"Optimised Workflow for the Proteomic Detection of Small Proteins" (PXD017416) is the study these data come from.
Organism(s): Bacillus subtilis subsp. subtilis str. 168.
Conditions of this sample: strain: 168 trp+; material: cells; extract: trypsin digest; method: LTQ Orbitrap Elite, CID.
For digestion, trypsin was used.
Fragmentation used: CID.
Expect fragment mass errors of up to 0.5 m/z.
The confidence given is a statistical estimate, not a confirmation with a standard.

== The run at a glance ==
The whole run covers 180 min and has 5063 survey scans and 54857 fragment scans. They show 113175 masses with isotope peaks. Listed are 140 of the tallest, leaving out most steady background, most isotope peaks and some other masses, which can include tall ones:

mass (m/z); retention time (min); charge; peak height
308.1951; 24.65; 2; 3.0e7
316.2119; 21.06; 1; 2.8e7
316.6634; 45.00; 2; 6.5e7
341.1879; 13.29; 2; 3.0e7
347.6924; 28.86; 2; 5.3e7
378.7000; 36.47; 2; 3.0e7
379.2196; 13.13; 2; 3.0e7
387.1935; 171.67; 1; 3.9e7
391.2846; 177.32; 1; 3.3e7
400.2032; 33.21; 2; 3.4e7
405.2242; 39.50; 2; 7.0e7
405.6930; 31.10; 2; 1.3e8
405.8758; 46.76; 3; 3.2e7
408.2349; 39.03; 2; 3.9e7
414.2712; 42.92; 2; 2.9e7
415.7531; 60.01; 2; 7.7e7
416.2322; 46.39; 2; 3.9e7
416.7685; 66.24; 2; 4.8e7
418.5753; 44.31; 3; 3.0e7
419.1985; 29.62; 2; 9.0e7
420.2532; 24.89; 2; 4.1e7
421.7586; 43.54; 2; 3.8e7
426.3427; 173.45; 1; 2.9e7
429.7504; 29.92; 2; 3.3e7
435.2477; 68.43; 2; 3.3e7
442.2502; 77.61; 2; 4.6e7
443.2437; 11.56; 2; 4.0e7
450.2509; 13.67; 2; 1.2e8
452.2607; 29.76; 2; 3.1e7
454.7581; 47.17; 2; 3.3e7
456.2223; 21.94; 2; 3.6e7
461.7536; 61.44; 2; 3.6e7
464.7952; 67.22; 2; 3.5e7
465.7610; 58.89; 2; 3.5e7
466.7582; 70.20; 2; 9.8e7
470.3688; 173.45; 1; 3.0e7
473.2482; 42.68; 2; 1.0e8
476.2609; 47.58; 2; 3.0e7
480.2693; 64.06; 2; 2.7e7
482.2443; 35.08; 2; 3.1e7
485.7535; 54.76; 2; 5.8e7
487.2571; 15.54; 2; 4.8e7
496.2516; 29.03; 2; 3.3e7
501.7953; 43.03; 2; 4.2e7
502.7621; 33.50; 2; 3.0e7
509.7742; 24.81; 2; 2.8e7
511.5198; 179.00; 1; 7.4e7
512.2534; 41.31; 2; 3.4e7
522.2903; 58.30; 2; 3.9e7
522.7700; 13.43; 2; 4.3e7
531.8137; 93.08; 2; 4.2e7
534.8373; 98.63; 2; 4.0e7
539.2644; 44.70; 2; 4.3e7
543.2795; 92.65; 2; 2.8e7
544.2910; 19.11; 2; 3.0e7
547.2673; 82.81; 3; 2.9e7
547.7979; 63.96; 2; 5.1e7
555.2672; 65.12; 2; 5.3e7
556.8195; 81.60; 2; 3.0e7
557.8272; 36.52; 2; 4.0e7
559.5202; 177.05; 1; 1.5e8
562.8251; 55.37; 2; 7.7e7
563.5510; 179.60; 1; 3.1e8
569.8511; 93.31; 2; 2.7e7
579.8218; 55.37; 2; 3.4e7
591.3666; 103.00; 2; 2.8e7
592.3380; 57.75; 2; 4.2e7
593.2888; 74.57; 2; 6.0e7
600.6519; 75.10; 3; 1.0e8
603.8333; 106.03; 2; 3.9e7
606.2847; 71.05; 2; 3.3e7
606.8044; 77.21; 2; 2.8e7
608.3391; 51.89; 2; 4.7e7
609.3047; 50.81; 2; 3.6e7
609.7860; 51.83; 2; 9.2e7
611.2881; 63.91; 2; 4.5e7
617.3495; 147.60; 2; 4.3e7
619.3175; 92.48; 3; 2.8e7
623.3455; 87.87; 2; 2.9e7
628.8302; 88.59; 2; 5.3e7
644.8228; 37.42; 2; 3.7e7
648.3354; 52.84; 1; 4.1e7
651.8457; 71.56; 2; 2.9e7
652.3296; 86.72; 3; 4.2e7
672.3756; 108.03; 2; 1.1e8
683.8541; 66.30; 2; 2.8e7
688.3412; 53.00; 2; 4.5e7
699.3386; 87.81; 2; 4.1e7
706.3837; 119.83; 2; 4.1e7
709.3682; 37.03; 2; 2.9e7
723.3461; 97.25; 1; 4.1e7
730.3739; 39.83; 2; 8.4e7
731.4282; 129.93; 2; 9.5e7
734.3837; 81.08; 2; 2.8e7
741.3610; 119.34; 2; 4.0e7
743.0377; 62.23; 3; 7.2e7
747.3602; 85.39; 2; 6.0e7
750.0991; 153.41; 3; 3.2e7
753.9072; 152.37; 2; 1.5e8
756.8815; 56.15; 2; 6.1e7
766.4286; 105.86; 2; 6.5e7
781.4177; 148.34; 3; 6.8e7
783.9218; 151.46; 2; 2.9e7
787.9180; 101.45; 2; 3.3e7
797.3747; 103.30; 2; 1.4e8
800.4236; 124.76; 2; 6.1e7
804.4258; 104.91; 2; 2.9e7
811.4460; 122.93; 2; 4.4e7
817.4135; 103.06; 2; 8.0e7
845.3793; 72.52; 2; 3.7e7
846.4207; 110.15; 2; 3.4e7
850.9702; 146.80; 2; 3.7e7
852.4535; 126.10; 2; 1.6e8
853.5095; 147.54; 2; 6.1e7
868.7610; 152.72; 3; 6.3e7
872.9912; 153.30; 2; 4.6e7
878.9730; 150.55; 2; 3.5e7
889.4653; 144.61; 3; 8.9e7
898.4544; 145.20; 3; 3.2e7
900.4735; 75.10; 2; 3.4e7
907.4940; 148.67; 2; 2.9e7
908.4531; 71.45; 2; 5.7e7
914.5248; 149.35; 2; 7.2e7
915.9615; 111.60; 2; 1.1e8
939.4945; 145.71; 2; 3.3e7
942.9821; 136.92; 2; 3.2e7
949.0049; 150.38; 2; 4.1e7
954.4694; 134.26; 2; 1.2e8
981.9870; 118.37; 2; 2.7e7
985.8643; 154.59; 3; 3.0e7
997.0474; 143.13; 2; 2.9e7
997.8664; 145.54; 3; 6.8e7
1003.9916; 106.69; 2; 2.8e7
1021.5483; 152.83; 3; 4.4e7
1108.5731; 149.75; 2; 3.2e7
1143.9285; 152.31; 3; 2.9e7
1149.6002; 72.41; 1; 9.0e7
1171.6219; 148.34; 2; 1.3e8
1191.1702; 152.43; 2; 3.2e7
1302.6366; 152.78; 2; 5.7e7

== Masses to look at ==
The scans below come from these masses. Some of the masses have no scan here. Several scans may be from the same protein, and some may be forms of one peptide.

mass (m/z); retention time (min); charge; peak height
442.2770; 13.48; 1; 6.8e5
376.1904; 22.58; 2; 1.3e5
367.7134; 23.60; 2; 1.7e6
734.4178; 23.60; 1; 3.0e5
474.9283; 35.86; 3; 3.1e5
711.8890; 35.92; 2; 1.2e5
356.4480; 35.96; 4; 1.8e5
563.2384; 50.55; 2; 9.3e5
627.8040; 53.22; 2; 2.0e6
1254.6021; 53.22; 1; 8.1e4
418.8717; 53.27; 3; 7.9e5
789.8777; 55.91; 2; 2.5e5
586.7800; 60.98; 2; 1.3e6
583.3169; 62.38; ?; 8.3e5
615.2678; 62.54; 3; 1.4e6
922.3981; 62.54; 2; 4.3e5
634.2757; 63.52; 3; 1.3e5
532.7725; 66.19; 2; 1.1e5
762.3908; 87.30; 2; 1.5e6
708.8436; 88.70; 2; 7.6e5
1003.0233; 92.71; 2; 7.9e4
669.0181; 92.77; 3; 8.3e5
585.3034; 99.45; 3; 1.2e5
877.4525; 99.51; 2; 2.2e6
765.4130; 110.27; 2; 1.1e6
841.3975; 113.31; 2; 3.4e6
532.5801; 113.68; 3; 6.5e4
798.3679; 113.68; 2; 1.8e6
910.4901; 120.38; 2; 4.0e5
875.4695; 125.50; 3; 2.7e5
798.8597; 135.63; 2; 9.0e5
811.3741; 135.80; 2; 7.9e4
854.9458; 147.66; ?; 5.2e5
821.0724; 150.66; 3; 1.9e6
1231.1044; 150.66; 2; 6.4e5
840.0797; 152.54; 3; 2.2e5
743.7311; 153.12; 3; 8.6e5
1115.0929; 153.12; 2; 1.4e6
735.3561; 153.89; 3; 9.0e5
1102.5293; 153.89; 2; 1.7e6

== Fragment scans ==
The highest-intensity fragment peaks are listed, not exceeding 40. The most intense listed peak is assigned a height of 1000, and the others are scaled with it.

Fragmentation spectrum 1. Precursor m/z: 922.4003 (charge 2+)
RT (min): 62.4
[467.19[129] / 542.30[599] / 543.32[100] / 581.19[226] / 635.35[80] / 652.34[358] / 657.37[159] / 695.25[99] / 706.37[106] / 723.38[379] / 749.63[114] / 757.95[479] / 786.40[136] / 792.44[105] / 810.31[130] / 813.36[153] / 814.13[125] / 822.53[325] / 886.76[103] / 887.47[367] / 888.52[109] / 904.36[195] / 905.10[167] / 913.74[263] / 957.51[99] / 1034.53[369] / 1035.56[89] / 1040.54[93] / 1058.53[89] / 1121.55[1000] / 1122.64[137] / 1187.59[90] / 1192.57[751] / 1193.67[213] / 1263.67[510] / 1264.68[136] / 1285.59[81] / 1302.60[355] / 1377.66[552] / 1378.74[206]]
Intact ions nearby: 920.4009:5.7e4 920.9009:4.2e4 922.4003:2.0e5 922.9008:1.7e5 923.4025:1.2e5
Proposed peptides:
#1 AEEHNAASFTEDGFYR (prob. 99%)
Annotated peaks: y4 (542.30), y5 (657.37), y6 (786.40), y7 (887.47), y8 (1034.53), y9 (1121.55), y10 (1192.57), y11 (1263.67), y12 (1377.66), y13++ (757.95), y14++ (822.53), b4 (467.19), b5 (581.19), b6 (652.34), b7 (723.38), b8 (810.31), b9 (957.51), b10 (1058.53), b11 (1187.59), b12 (1302.60), y14-H2O++ (813.36), b6-NH3 (635.35), b7-NH3 (706.37), b8-H2O (792.44), b10-H2O (1040.54), b12-NH3 (1285.59), prec-H2O++ (913.74), y4 iso1 (543.32), y7 iso1 (888.52), y8 iso1 (1035.56), y9 iso1 (1122.64), y10 iso1 (1193.67), y11 iso1 (1264.68), y12 iso1 (1378.74)

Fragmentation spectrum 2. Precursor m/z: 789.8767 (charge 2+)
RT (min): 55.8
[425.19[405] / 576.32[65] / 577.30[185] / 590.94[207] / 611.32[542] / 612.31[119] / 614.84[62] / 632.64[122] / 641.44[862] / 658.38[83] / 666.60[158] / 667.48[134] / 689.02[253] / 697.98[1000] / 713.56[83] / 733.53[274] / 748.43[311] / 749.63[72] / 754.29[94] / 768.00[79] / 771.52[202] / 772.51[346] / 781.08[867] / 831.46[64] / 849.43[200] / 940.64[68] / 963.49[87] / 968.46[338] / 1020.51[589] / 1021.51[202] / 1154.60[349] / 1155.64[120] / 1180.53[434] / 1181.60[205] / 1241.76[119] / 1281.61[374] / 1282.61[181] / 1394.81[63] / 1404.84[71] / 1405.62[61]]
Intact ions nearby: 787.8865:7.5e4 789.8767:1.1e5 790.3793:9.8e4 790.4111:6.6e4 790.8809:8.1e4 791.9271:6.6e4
Proposed peptides:
#1 IAITC(+57.02)GNTHWSYR (prob. 99%)
Annotated peaks: y3 (425.19), y4 (611.32), y5 (748.43), y6 (849.43), y7 (963.49), y8 (1020.51), y9 (1180.53), y9++ (590.94), y10 (1281.61), y10++ (641.44), y11 (1394.81), y11++ (697.98), y12++ (733.53), b9 (968.46), b10 (1154.60), b11 (1241.76), b12 (1404.84), y11-H2O++ (689.02), a9 (940.64), prec-H2O++ (781.08), y4 iso1 (612.31), y5 iso1 (749.63), y8 iso1 (1021.51), b10 iso1 (1155.64), y9 iso1 (1181.60), y10 iso1 (1282.61)

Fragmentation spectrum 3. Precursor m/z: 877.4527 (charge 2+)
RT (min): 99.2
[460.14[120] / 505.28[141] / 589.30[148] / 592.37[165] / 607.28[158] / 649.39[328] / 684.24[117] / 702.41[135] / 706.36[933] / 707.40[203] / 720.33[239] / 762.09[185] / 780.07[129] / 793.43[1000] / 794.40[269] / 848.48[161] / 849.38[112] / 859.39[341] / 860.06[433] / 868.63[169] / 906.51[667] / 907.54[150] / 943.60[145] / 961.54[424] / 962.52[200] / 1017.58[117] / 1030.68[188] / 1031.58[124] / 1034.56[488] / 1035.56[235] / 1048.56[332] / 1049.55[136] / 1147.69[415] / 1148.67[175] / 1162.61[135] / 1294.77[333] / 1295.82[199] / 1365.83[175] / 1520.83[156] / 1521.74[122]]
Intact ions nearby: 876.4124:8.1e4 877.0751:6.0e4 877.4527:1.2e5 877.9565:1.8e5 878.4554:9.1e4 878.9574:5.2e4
Proposed peptides:
#1 SSDVAFLQLSGGSTGLSK (prob. 99%)
Annotated peaks: y5 (505.28), y6 (592.37), y7 (649.39), y8 (706.36), y9 (793.43), y10 (906.51), y11 (1034.56), y12 (1147.69), y13 (1294.77), y14 (1365.83), b5 (460.14), b6 (607.28), b7 (720.33), b8 (848.48), b9 (961.54), b10 (1048.56), b12 (1162.61), b16 (1520.83), y11-NH3 (1017.58), b6-H2O (589.30), b7-H2O (702.41), b9-H2O (943.60), prec-H2O++ (868.63), y8 iso1 (707.40), y9 iso1 (794.40), b8 iso1 (849.38), y10 iso1 (907.54), b9 iso1 (962.52), y11 iso1 (1035.56), b10 iso1 (1049.55), y12 iso1 (1148.67), y13 iso1 (1295.82), b16 iso1 (1521.74)

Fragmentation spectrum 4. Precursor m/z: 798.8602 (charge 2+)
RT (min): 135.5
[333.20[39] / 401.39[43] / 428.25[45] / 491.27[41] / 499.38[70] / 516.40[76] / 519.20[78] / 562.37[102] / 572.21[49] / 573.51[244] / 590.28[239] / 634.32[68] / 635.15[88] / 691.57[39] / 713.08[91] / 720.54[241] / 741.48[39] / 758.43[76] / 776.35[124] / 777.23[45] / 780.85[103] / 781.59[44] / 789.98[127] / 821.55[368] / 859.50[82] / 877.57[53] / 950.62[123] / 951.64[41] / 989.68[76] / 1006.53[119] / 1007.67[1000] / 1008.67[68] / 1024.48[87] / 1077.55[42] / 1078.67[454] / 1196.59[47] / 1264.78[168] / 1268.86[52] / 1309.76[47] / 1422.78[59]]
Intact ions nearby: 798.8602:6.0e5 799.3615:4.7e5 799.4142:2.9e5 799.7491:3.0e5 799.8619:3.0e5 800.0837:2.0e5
Proposed peptides:
#1 N(+0.98)GC(+57.02)WAGETFGDLLR (prob. 99%)
Annotated peaks: y3 (401.39), y4 (516.40), y5 (573.51), y6 (720.54), y7 (821.55), y8 (950.62), y9 (1007.67), y10 (1078.67), y11 (1264.78), y12++ (713.08), y13++ (741.48), b3 (333.20), b4 (519.20), b5 (590.28), b7 (776.35), b8 (877.57), b9 (1024.48), b11 (1196.59), b12 (1309.76), b13 (1422.78), y4-NH3 (499.38), y9-H2O (989.68), b5-H2O (572.21), b7-H2O (758.43), b8-H2O (859.50), b9-H2O (1006.53), a4 (491.27), a5 (562.37), prec-H2O++ (789.98), b7 iso1 (777.23), y8 iso1 (951.64), y9 iso1 (1008.67)

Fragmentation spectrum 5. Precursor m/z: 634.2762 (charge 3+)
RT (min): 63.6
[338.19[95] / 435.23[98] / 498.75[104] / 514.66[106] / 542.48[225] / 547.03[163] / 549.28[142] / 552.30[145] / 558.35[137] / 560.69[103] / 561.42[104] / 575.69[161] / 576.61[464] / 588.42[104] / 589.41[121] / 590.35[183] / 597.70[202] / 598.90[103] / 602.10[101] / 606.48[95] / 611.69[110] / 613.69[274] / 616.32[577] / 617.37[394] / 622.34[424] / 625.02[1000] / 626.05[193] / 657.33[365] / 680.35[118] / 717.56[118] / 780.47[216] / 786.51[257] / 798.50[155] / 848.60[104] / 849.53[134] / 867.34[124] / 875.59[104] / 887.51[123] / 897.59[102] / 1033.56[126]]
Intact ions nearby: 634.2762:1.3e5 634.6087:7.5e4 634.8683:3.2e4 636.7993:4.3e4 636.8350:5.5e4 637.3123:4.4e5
Proposed peptides: no confident match

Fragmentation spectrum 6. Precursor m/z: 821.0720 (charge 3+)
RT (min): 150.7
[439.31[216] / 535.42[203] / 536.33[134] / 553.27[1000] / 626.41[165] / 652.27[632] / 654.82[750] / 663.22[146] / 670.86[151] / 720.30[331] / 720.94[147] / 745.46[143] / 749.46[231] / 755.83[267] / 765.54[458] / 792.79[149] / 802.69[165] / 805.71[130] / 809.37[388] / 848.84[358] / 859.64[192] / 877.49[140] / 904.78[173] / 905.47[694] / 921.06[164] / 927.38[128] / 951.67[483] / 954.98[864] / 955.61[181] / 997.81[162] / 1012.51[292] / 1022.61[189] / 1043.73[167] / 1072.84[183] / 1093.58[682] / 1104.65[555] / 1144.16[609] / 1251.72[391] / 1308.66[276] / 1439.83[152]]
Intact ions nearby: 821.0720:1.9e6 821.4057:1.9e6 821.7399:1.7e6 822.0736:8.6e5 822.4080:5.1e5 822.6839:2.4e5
Proposed peptides:
#1 AVFGC(+57.02)TLQQVFGMAEGLVNYTR (prob. 99%)
Annotated peaks: y3 (439.31), y4 (553.27), y5 (652.27), y6 (765.54), y8 (951.67), y9 (1022.61), y14++ (792.79), y19++ (1072.84), b7 (749.46), b8 (877.49), b10 (1104.65), b11 (1251.72), b11++ (626.41), b12 (1308.66), b12++ (654.82), b13++ (720.30), b14++ (755.83), b16++ (848.84), b17++ (905.47), b18++ (954.98), b20++ (1093.58), b21++ (1144.16), b5 or y4-H2O (535.42), b13 or y13-NH3 (1439.83)

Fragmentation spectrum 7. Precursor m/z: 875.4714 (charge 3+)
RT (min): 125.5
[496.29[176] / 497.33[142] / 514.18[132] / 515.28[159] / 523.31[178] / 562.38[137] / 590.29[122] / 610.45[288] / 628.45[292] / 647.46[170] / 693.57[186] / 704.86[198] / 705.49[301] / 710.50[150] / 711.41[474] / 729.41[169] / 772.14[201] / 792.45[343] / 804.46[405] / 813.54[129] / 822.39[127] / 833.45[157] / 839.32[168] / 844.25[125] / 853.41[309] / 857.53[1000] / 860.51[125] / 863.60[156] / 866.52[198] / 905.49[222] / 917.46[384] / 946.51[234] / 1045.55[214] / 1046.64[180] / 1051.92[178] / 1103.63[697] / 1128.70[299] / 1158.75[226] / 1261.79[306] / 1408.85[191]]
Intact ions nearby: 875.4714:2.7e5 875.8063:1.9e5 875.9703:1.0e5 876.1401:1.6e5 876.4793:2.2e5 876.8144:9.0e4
Proposed peptides:
#1 LAALPMAHNYPLSSPGVLGVLYAGGR (prob. 90%)
Annotated peaks: y5 (523.31), y8 (792.45), y9 (905.49), y12 (1158.75), y16++ (772.14), y17++ (853.41), y22++ (1128.70), b11++ (590.29), b17++ (860.51), b18++ (917.46), b21++ (1051.92)

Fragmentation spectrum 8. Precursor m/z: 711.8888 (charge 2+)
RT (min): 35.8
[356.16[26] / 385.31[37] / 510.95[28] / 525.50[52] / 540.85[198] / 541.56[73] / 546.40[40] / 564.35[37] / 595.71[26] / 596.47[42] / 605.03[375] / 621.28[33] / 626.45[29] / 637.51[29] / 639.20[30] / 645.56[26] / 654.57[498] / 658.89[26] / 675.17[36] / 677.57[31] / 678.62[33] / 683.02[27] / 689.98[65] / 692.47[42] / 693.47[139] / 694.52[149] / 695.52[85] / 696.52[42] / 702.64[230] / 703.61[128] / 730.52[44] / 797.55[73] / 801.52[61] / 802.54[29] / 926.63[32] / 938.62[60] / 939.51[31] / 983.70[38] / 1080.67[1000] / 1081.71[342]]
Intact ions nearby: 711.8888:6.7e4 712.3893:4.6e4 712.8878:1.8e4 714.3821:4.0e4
Proposed peptides:
#1 DVKPGETGHLLTR (prob. 99%)
Annotated peaks: y7 (797.55), y8 (926.63), y9 (983.70), y10 (1080.67), y10++ (540.85), y11++ (605.03), y12++ (654.57), b6 (626.45), y6-H2O (678.62), prec-H2O++ (702.64), y10 iso1 (1081.71)

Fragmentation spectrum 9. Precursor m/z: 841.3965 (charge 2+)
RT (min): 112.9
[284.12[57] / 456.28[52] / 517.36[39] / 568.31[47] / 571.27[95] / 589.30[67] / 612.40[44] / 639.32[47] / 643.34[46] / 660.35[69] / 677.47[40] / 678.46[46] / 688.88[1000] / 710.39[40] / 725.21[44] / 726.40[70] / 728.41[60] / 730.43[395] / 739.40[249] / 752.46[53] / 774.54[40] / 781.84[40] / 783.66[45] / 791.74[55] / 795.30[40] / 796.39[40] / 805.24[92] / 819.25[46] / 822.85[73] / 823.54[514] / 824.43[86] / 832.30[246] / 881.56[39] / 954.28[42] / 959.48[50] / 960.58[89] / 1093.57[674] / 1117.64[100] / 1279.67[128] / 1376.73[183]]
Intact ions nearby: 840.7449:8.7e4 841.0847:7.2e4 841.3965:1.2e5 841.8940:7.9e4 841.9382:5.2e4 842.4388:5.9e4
Proposed peptides:
#1 GFTPWPDELAETYR (prob. 99%)
Annotated peaks: y4 (568.31), y5 (639.32), y6 (752.46), y7 (881.56), y9 (1093.57), y10 (1279.67), y11 (1376.73), y11++ (688.88), y12++ (739.40), b5 (589.30), y12-H2O++ (730.43), b5-H2O (571.27), prec-H2O++ (832.30)

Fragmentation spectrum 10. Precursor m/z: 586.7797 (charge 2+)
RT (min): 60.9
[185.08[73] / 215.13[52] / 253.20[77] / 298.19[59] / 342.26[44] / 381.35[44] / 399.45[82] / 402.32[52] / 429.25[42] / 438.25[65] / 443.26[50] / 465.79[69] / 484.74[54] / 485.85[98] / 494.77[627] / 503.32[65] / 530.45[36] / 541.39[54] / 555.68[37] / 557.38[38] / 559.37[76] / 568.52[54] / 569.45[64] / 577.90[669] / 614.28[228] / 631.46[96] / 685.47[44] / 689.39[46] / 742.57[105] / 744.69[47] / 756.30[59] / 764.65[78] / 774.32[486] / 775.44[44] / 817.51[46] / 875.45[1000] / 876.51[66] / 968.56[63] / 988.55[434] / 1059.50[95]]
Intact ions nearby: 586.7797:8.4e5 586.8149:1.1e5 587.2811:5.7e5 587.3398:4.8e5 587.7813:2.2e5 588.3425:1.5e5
Against scan 2, the neutral mass is about 406.19 Da lighter. The peaks in common include that scan's b9. Shifted by that mass: scan 2's y5 to 342.26 (y2 here), y6 to 443.26 (y3 here), y7 to 557.38 (y4 here), y8 to 614.28 (y5 here), y9 to 774.32 (y6 here).
Proposed peptides:
#1 IAITC(+57.02)GNTHW (prob. 99%)
Annotated peaks: y2 (342.26), y3 (443.26), y4 (557.38), y5 (614.28), y6 (774.32), y7 (875.45), y7++ (438.25), y8 (988.55), y8++ (494.77), y9 (1059.50), y9++ (530.45), b2 (185.08), b3 (298.19), b4 (399.45), b5 (559.37), b9 (968.56), y6-H2O (756.30), y7-H2O++ (429.25), y8-H2O++ (485.85), b4-H2O (381.35), b5-H2O (541.39), prec-H2O++ (577.90), y6 iso1 (775.44), y7 iso1 (876.51)

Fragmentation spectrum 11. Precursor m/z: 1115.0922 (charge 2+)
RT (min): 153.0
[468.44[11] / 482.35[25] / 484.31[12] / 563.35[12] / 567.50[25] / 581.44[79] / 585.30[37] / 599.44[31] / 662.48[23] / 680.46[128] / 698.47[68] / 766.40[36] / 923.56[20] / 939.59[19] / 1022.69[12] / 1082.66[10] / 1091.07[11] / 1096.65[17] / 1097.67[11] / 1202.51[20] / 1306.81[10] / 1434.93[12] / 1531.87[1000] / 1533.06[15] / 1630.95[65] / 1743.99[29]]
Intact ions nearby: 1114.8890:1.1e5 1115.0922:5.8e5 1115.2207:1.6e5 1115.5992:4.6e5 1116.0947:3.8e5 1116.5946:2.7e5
Proposed peptides:
#1 VTITALVPPLAMVWMDAASSR (prob. 90%)
Annotated peaks: y8 (923.56), y9 (1022.69), y14 (1531.87), y14++ (766.40), y15 (1630.95), y16 (1743.99), b6 (599.44), b7 (698.47), b13 (1306.81), b5-H2O (468.44), b6-H2O (581.44), b7-H2O (680.46), y14 iso1 (1533.06)

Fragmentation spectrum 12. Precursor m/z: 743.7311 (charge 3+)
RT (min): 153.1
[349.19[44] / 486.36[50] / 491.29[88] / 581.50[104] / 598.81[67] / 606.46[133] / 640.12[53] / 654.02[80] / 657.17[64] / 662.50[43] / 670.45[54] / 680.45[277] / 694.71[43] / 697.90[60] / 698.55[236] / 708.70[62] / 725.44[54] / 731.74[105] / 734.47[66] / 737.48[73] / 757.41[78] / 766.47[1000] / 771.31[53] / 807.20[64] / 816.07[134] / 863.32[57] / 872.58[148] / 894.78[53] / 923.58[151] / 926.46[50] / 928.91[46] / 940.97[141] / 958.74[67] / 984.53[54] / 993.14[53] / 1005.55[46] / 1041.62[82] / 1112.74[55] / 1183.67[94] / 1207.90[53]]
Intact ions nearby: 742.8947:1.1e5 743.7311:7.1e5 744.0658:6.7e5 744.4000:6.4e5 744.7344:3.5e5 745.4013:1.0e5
The same neutral mass as scan 11, in a different charge state and at about the same time. The peaks in common include scan 11's b7, y8 and y14++.
Proposed peptides:
#1 VTITALVPPLAMVWMDAASSR (prob. 99%)
Annotated peaks: y3 (349.19), y5 (491.29), y6 (606.46), y7 (737.48), y8 (923.58), y14++ (766.47), y15++ (816.07), y16++ (872.58), y18++ (958.74), b5 (486.36), b7 (698.55), b12 (1207.90), b13++ (654.02), b18++ (940.97), y9-NH3 (1005.55), y15-H2O++ (807.20), b6-H2O (581.50)

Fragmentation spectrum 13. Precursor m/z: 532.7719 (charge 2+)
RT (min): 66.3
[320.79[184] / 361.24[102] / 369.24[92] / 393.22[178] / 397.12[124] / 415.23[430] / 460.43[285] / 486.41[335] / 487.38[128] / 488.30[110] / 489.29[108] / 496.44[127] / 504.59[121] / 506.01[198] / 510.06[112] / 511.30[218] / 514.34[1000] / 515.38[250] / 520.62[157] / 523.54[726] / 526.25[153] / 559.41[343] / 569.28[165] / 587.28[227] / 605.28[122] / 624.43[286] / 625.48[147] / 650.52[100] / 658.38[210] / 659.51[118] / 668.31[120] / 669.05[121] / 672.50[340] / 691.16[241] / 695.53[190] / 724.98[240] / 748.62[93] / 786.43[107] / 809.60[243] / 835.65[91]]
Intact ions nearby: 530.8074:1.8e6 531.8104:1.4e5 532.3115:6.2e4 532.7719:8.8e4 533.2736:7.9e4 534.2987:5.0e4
Proposed peptides:
#1 (+57.02)-DGYIVVEGR (prob. 55%)
#2 D(+57.02)GYIVVEGR (prob. 15%)
Annotated peaks under the best match: y3 (361.24), y4 (460.43), y5 (559.41), y6 (672.50), y7 (835.65), b3 (393.22), b5 (605.28), b5-H2O (587.28), prec-H2O++ (523.54)

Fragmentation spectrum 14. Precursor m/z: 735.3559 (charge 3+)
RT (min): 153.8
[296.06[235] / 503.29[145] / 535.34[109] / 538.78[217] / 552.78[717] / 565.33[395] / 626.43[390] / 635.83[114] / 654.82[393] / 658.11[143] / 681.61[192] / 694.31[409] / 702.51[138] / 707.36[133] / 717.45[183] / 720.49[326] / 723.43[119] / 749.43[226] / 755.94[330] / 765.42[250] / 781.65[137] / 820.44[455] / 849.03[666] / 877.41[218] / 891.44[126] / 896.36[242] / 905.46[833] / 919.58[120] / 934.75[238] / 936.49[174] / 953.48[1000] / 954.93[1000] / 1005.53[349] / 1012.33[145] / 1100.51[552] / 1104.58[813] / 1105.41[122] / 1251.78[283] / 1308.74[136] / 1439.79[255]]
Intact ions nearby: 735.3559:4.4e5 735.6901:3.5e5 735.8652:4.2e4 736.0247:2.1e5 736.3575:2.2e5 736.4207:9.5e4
Relative to scan 6, this peptide measures about 257.15 Da lighter. Shared peaks include that scan's b11++, b12, b12++, b13++, b14++, b16++, b17++ and b18++. Shifted by that mass: scan 6's y4 to 296.06 (y2 here), y8 to 694.31 (y6 here), y9 to 765.42 (y7 here).
Proposed peptides:
#1 AVFGC(+57.02)TLQQVFGMAEGLVNY (prob. 99%)
Annotated peaks: y2 (296.06), y5 (565.33), y6 (694.31), y7 (765.42), y8 (896.36), y9 (953.48), y10 (1100.51), b5 (535.34), b7 (749.43), b8 (877.41), b9 (1005.53), b9++ (503.29), b10 (1104.58), b10++ (552.78), b11 (1251.78), b11++ (626.43), b12 (1308.74), b12++ (654.82), b13 (1439.79), b13++ (720.49), b14++ (755.94), b15++ (820.44), b16++ (849.03), b17++ (905.46), b18++ (954.93), b19++ (1012.33), y9-NH3 (936.49), b10 iso1 (1105.41)

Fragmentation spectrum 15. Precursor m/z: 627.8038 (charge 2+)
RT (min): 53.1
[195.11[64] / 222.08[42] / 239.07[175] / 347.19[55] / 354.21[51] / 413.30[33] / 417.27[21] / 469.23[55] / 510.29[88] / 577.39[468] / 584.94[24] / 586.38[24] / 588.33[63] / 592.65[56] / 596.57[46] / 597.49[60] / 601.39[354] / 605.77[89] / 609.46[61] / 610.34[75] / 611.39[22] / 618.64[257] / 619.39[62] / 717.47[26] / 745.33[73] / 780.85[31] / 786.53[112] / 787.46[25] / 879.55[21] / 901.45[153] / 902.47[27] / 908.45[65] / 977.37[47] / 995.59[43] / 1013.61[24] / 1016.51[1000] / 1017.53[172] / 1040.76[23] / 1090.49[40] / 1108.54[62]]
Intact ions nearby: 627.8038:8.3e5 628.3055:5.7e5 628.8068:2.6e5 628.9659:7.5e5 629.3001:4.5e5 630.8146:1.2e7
Proposed peptides:
#1 THDDYIYSLK (prob. 99%)
Annotated peaks: y3 (347.19), y4 (510.29), y6 (786.53), y7 (901.45), y8 (1016.51), y9++ (577.39), b2 (239.07), b3 (354.21), b4 (469.23), b6 (745.33), b7 (908.45), b8 (995.59), b9 (1108.54), b8-H2O (977.37), b9-H2O (1090.49), prec-H2O++ (618.64), y6 iso1 (787.46), y7 iso1 (902.47), y8 iso1 (1017.53)

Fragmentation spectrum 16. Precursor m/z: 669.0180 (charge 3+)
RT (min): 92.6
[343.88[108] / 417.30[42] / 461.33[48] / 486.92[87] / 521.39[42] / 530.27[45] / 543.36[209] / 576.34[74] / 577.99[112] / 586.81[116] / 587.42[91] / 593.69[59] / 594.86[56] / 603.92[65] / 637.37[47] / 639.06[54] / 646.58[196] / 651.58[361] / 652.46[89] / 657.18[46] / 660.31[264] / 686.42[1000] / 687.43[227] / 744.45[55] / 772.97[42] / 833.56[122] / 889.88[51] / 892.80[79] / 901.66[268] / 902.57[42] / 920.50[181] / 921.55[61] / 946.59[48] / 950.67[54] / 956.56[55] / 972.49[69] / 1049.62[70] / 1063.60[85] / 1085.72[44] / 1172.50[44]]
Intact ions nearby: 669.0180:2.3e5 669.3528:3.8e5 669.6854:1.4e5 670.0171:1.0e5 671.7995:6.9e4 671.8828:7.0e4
Proposed peptides:
#1 IPDRVEFVESFPQTGVGK (prob. 90%)
Annotated peaks: y5 (461.33), y7 (686.42), y7++ (343.88), y8 (833.56), y8++ (417.30), y9 (920.50), y10 (1049.62), y17++ (946.59), b8 (956.56), b9 (1085.72), b9++ (543.36), b10 (1172.50), b10++ (586.81), b11++ (660.31), b13++ (772.97), b16++ (901.66), b10-H2O++ (577.99), b11-H2O++ (651.58), y7 iso1 (687.43), y9 iso1 (921.55)

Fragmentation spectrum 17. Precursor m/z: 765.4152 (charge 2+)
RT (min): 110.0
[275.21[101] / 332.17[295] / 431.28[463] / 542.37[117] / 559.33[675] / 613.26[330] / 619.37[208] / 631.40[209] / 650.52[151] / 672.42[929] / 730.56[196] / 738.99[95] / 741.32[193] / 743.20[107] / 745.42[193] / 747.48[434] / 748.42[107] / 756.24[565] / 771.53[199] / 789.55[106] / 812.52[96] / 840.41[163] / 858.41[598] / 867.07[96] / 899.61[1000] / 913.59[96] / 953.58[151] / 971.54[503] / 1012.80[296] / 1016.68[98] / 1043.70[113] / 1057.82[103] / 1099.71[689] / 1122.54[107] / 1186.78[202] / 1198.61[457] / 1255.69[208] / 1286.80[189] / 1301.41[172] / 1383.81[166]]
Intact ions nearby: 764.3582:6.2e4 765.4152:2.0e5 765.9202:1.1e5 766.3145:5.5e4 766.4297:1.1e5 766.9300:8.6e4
Proposed peptides:
#1 DDLSSLQVLQVGGAK (prob. 99%)
Annotated peaks: y3 (275.21), y4 (332.17), y6 (559.33), y7 (672.42), y8 (771.53), y9 (899.61), y10 (1012.80), y11 (1099.71), y12 (1186.78), y13++ (650.52), b6 (631.40), b8 (858.41), b9 (971.54), b11 (1198.61), b12 (1255.69), b14 (1383.81), y6-NH3 (542.37), b6-H2O (613.26), b7-H2O (741.32), b8-H2O (840.41), b9-H2O (953.58), y5 or b4 (431.28), prec-H2O++ (756.24)

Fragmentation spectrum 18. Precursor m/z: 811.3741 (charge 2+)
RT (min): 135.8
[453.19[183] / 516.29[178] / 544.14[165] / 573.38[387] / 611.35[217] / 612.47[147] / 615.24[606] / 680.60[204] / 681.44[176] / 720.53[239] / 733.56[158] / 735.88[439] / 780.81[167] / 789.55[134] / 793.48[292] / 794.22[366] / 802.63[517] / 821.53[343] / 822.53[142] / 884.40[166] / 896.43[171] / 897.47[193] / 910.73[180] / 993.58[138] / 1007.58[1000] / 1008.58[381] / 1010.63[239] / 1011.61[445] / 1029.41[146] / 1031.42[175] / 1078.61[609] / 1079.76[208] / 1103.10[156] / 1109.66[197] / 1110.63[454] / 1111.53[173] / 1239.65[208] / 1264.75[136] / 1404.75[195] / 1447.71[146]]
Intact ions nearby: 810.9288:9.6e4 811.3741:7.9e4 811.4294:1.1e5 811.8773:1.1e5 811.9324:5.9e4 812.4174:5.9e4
Relative to scan 4, the neutral mass is about 25.03 Da heavier. Shared peaks include that scan's y5, y6, y7, y9, y10 and y11. Moved by the same mass: that scan's b4 to 544.14, b5 to 615.24, b13 to 1447.71.
Proposed peptides:
#1 (+26.02)-NGC(+57.02)WAGETFGDLLR (prob. 85%)
Annotated peaks: y5 (573.38), y6 (720.53), y7 (821.53), y9 (1007.58), y10 (1078.61), y11 (1264.75), b4 (544.14), b5 (615.24), b13 (1447.71), b8-H2O (884.40), b9-H2O (1031.42), y4 or a4 (516.29), prec-H2O++ (802.63), y7 iso1 (822.53), y9 iso1 (1008.58), y10 iso1 (1079.76)

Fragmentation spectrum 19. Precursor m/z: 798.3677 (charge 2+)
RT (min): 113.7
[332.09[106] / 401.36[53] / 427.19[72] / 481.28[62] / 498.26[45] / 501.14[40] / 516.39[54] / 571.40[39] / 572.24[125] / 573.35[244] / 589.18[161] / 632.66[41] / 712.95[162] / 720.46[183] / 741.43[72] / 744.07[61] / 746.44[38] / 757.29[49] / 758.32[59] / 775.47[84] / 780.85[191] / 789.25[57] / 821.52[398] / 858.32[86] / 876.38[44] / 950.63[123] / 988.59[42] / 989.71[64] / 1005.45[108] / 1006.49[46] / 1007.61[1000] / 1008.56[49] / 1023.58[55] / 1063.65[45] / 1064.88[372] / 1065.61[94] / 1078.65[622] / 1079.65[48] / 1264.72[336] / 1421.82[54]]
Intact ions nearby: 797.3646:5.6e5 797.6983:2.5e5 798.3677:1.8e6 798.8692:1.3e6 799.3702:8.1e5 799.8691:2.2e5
Relative to scan 4, this peptide measures about 0.98 Da lighter. Recurring here: that scan's y6, y7, y8, y9, y10, y11, y12++ and y13++.
Proposed peptides:
#1 NGC(+57.02)WAGETFGDLLR (prob. 99%)
Annotated peaks: y3 (401.36), y4 (516.39), y5 (573.35), y6 (720.46), y7 (821.52), y8 (950.63), y9 (1007.61), y10 (1078.65), y11 (1264.72), y12++ (712.95), y13++ (741.43), b3 (332.09), b5 (589.18), b7 (775.47), b8 (876.38), b9 (1023.58), b13 (1421.82), y4-H2O (498.26), y9-H2O (989.71), b4-NH3 (501.14), b5-H2O (571.40), b5-NH3 (572.24), b7-H2O (757.29), b7-NH3 (758.32), b8-H2O (858.32), b9-H2O (1005.45), b10-NH3 (1063.65), y9 iso1 (1008.56), y10 iso1 (1079.65)

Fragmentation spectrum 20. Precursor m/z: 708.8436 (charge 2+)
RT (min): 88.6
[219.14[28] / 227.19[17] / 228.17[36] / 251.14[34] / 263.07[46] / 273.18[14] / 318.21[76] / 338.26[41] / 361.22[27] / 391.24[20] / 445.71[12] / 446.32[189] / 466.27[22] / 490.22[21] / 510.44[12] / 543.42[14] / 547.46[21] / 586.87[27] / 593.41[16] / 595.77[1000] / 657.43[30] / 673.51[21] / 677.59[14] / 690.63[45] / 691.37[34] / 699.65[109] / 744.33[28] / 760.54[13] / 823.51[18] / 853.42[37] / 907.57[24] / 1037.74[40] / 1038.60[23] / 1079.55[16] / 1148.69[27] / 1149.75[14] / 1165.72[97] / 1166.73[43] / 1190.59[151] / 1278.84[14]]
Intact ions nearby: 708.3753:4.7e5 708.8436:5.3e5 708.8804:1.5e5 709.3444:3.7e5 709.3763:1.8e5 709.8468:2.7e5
Proposed peptides:
#1 IIPDAYSGFDYR (prob. 99%)
Annotated peaks: y2 (338.26), y5 (657.43), y6 (744.33), y7 (907.57), y9++ (547.46), y10 (1190.59), y10++ (595.77), b5 (510.44), b6 (673.51), b7 (760.54), b10 (1079.55), y10-H2O++ (586.87), prec-H2O++ (699.65)

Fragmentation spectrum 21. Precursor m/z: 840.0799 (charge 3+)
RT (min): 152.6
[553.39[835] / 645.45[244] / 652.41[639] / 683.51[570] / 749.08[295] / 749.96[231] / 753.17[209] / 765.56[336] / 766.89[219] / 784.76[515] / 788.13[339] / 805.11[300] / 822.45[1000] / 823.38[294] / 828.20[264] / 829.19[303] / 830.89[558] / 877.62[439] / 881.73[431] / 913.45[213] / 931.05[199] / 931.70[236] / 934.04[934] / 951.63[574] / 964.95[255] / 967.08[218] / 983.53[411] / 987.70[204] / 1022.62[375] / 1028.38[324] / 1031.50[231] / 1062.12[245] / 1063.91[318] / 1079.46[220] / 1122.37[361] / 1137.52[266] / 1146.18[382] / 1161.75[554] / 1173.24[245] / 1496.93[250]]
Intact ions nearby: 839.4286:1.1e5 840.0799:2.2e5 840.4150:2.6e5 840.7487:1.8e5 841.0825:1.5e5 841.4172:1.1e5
Compared with scan 6, the neutral mass is about 57.02 Da heavier. Shared peaks include that scan's y4, y5, y6, y8 and y9. Shifted by that mass, divided by the ion's charge: that scan's b10 to 1161.75, b12++ to 683.51, b13++ to 749.08, b14++ to 784.76, b16++ to 877.62.
Proposed peptides:
#1 (+57.02)-AVFGC(+57.02)TLQQVFGMAEGLVNYTR (prob. 65%)
Annotated peaks: y4 (553.39), y5 (652.41), y6 (765.56), y7 (822.45), y8 (951.63), y9 (1022.62), y16++ (913.45), y20++ (1146.18), b10 (1161.75), b12++ (683.51), b13 (1496.93), b13++ (749.08), b14++ (784.76), b16++ (877.62), b17++ (934.04), b18++ (983.53), b20++ (1122.37), b19-H2O++ (1031.50), y7 iso1 (823.38)

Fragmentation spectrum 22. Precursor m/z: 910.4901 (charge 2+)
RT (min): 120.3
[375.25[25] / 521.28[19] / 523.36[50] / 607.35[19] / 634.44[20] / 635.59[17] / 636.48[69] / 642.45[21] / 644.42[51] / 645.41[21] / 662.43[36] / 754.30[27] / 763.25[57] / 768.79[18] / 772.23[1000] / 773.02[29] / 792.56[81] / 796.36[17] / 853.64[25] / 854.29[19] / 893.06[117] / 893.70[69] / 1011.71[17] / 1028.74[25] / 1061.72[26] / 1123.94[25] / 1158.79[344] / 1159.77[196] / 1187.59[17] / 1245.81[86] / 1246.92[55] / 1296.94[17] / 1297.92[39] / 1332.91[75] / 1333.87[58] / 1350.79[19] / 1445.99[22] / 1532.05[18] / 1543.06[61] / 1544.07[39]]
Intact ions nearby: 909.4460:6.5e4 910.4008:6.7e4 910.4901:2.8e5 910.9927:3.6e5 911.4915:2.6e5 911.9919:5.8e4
Against scan 7, the neutral mass is about 804.43 Da lighter. Recurring here: that scan's y5, y8, y12, y16++ and y17++.
Proposed peptides:
#1 NYPLSSPGVLGVLYAGGR (prob. 99%)
Annotated peaks: y5 (523.36), y6 (636.48), y8 (792.56), y11 (1061.72), y12 (1158.79), y13 (1245.81), y14 (1332.91), y15 (1445.99), y16 (1543.06), y16++ (772.23), y17++ (853.64), b3 (375.25), b6 (662.43), b10 (1028.74), b13 (1297.92), b6-H2O (644.42), b10-NH3 (1011.71), a6 (634.44), y12 iso1 (1159.77), y13 iso1 (1246.92), y14 iso1 (1333.87), y16 iso1 (1544.07)

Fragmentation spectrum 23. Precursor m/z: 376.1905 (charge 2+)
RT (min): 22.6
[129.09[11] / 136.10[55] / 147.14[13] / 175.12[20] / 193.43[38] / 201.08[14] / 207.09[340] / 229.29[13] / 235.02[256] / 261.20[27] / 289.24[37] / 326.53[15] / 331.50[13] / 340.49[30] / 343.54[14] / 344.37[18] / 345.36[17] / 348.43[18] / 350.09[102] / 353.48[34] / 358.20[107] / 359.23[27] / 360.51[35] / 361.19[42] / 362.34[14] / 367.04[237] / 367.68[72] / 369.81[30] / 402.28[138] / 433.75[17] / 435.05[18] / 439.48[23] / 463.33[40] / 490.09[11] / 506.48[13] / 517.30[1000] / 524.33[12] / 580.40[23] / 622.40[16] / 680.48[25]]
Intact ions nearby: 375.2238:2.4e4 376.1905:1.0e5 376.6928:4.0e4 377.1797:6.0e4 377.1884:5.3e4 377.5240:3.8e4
Proposed peptides: no reliable match

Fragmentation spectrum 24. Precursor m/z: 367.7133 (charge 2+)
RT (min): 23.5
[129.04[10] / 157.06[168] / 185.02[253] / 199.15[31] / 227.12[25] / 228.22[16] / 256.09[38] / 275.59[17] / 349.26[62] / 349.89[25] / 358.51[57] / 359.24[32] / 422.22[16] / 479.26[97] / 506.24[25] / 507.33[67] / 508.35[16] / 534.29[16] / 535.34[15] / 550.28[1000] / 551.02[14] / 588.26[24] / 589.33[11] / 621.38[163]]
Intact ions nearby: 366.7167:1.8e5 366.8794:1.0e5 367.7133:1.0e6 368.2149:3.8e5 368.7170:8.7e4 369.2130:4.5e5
Proposed peptides:
#1 LAAGFQK (prob. 99%)
Annotated peaks: y3 (422.22), y4 (479.26), y5 (550.28), y6 (621.38), b2 (185.02), b3 (256.09), b6 (588.26), a2 (157.06), b6 iso1 (589.33)

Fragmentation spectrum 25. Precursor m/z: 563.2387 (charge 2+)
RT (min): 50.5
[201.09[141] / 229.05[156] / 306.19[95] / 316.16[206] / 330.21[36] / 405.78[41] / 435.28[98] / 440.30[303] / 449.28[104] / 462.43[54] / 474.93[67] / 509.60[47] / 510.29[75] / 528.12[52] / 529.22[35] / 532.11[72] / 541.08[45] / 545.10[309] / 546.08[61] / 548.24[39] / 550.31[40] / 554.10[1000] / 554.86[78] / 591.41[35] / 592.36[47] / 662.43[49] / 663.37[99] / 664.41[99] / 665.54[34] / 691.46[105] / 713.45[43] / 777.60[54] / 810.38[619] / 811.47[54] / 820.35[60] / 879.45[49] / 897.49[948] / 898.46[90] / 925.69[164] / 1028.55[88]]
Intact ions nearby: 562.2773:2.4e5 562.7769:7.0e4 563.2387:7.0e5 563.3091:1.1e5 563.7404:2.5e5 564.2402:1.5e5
Proposed peptides:
#1 PMSPYDEMR (prob. 99%)
Annotated peaks: y2 (306.19), y3 (435.28), y4 (550.31), y5 (713.45), y6 (810.38), y6++ (405.78), y7 (897.49), y7++ (449.28), y8 (1028.55), b2 (229.05), b3 (316.16), b6 (691.46), b7 (820.35), y7-H2O (879.45), y7-H2O++ (440.30), a2 (201.09), a5 (548.24), a6 (663.37), prec-H2O++ (554.10), y6 iso1 (811.47), y7 iso1 (898.46)

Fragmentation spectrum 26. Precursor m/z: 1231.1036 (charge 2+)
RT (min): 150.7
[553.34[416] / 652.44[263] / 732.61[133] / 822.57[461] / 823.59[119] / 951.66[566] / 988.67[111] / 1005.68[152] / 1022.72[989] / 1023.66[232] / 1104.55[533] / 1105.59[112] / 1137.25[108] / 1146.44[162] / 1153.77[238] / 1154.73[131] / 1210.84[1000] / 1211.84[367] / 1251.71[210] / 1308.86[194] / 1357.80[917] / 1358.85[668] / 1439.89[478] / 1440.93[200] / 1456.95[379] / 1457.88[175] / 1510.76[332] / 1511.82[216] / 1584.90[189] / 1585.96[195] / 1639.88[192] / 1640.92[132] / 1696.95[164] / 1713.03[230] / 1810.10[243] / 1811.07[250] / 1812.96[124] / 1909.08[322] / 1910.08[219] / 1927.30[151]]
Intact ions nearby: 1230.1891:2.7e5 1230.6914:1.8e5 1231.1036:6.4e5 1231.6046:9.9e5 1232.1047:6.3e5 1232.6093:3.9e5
Same neutral mass as scan 6, at another charge and at about the same time. The peaks in common include scan 6's b10, b11, b12, y4, y5, y8 and y9.
Proposed peptides:
#1 AVFGC(+57.02)TLQQVFGMAEGLVNYTR (prob. 99%)
Annotated peaks: y4 (553.34), y5 (652.44), y7 (822.57), y8 (951.66), y9 (1022.72), y10 (1153.77), y11 (1210.84), y12 (1357.80), y13 (1456.95), y14 (1584.90), y15 (1713.03), y17 (1927.30), y20++ (1146.44), b9 (1005.68), b10 (1104.55), b11 (1251.71), b12 (1308.86), b13 (1439.89), b14 (1510.76), b15 (1639.88), b16 (1696.95), b17 (1810.10), b18 (1909.08), y20-H2O++ (1137.25), b9-NH3 (988.67), y7 iso1 (823.59), y9 iso1 (1023.66), b10 iso1 (1105.59), y10 iso1 (1154.73), y11 iso1 (1211.84), y12 iso1 (1358.85), b13 iso1 (1440.93), y13 iso1 (1457.88), b14 iso1 (1511.82), y14 iso1 (1585.96), b15 iso1 (1640.92), b17 iso1 (1811.07), b18 iso1 (1910.08)

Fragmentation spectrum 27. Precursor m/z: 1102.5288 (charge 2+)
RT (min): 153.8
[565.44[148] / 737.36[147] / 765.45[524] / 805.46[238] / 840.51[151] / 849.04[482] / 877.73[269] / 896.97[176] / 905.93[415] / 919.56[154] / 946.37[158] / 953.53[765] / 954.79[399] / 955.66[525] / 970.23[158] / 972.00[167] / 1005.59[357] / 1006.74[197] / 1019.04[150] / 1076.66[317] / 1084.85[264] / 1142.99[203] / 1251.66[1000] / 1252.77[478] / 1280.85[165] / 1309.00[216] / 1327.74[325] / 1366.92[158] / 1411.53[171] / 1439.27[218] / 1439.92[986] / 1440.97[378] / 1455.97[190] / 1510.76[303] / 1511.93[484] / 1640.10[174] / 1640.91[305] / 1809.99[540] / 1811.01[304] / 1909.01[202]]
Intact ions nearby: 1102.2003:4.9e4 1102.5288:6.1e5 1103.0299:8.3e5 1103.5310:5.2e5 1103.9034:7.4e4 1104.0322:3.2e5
Same neutral mass as scan 14, in a different charge state and at about the same time. Shared peaks include scan 14's b9, b11, b13, y5, y7 and y9.
Proposed peptides:
#1 AVFGC(+57.02)TLQQVFGMAEGLVNY (prob. 99%)
Annotated peaks: y5 (565.44), y7 (765.45), y9 (953.53), y12 (1327.74), y13 (1455.97), b9 (1005.59), b11 (1251.66), b13 (1439.92), b14 (1510.76), b17 (1809.99), b18 (1909.01), b9 iso1 (1006.74), b11 iso1 (1252.77), b13 iso1 (1440.97), b17 iso1 (1811.01)

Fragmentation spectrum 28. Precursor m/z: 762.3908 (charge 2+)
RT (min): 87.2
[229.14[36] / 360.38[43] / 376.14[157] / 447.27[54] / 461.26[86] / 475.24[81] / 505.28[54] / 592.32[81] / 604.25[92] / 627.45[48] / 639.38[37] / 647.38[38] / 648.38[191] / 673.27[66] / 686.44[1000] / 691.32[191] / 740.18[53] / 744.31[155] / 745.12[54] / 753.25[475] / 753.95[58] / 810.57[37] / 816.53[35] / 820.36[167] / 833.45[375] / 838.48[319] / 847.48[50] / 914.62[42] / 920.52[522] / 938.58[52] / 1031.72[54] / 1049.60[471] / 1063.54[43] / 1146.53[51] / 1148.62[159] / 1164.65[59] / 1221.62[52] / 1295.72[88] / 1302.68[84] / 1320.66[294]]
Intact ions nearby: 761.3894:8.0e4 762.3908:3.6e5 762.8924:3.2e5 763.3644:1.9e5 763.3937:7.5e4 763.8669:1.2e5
Compared with scan 16, the neutral mass is about 481.27 Da lighter. Recurring here: scan 16's y5, y7, y8, y9 and y10. Moved by the same mass: that scan's b8 to 475.24 (b4 here), b9 to 604.25 (b5 here), b10 to 691.32 (b6 here).
Proposed peptides:
#1 VEFVESFPQTGVGK (prob. 99%)
Annotated peaks: y4 (360.38), y5 (461.26), y7 (686.44), y8 (833.45), y9 (920.52), y10 (1049.60), y11 (1148.62), y12 (1295.72), y12++ (648.38), b2 (229.14), b3 (376.14), b4 (475.24), b5 (604.25), b6 (691.32), b7 (838.48), b9 (1063.54), b10 (1164.65), b11 (1221.62), b12 (1320.66), y8-NH3 (816.53), y12-H2O++ (639.38), b6-H2O (673.27), b7-H2O (820.36), b10-H2O (1146.53), b12-H2O (1302.68), a4 (447.27), prec-H2O++ (753.25)

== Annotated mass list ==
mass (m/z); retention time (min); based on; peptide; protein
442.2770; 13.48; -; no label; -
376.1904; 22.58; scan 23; no label; -
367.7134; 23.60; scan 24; LAAGFQK; dhbE
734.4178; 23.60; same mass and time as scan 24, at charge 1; LAAGFQK; dhbE
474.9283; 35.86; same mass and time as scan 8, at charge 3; DVKPGETGHLLTR; dhbE
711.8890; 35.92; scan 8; DVKPGETGHLLTR; dhbE
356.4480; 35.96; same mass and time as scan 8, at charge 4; DVKPGETGHLLTR; dhbE
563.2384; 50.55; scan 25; PMSPYDEMR; dhbE
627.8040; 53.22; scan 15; THDDYIYSLK; dhbE
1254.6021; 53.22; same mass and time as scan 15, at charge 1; THDDYIYSLK; dhbE
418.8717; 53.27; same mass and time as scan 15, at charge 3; THDDYIYSLK; dhbE
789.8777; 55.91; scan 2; IAITC(+57.02)GNTHWSYR; dhbE
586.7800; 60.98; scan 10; IAITC(+57.02)GNTHW; dhbE
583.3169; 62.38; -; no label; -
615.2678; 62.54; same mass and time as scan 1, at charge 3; AEEHNAASFTEDGFYR; dhbE
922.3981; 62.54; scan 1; AEEHNAASFTEDGFYR; dhbE
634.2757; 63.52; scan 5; no label; -
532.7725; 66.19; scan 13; (+57.02)-DGYIVVEGR (uncertain); dhbE, if the peptide is right
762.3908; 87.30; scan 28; VEFVESFPQTGVGK; dhbE
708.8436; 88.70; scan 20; IIPDAYSGFDYR; dhbE
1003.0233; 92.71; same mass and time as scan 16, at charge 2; IPDRVEFVESFPQTGVGK; dhbE
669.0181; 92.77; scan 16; IPDRVEFVESFPQTGVGK; dhbE
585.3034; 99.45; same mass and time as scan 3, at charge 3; SSDVAFLQLSGGSTGLSK; dhbE
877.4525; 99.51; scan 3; SSDVAFLQLSGGSTGLSK; dhbE
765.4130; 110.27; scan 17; DDLSSLQVLQVGGAK; dhbE
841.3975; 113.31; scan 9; GFTPWPDELAETYR; dhbE
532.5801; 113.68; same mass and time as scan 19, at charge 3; NGC(+57.02)WAGETFGDLLR; dhbE
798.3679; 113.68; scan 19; NGC(+57.02)WAGETFGDLLR; dhbE
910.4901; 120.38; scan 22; NYPLSSPGVLGVLYAGGR; dhbE
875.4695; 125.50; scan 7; LAALPMAHNYPLSSPGVLGVLYAGGR; dhbE
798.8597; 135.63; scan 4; N(+0.98)GC(+57.02)WAGETFGDLLR; dhbE
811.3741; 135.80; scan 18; (+26.02)-NGC(+57.02)WAGETFGDLLR; dhbE
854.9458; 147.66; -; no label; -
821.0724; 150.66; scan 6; AVFGC(+57.02)TLQQVFGMAEGLVNYTR; dhbE
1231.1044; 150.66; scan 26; AVFGC(+57.02)TLQQVFGMAEGLVNYTR; dhbE
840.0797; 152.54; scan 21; (+57.02)-AVFGC(+57.02)TLQQVFGMAEGLVNYTR (uncertain); dhbE, if the peptide is right
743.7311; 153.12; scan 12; VTITALVPPLAMVWMDAASSR; dhbE
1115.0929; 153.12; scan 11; VTITALVPPLAMVWMDAASSR; dhbE
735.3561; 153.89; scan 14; AVFGC(+57.02)TLQQVFGMAEGLVNY; dhbE
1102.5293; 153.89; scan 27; AVFGC(+57.02)TLQQVFGMAEGLVNY; dhbE

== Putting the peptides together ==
- Scans 1, 2, 3, 4, 6, 7, 8, 9, 10, 11, 12, 14, 15, 16, 17, 18, 19, 20, 22, 24, 25, 26, 27 and 28: 19 peptides of 2,3-dihydroxybenzoate-AMP ligase (dhbE, P40871). These scans cover residues 4-17, 19-32, 42-54, 63-69, 127-138, 181-198, 203-212, 227-252, 273-293, 295-309, 320-341, 356-364, 372-384, 395-410 and 502-519 of its 539 residues. Scans 13 and 21 may belong here too.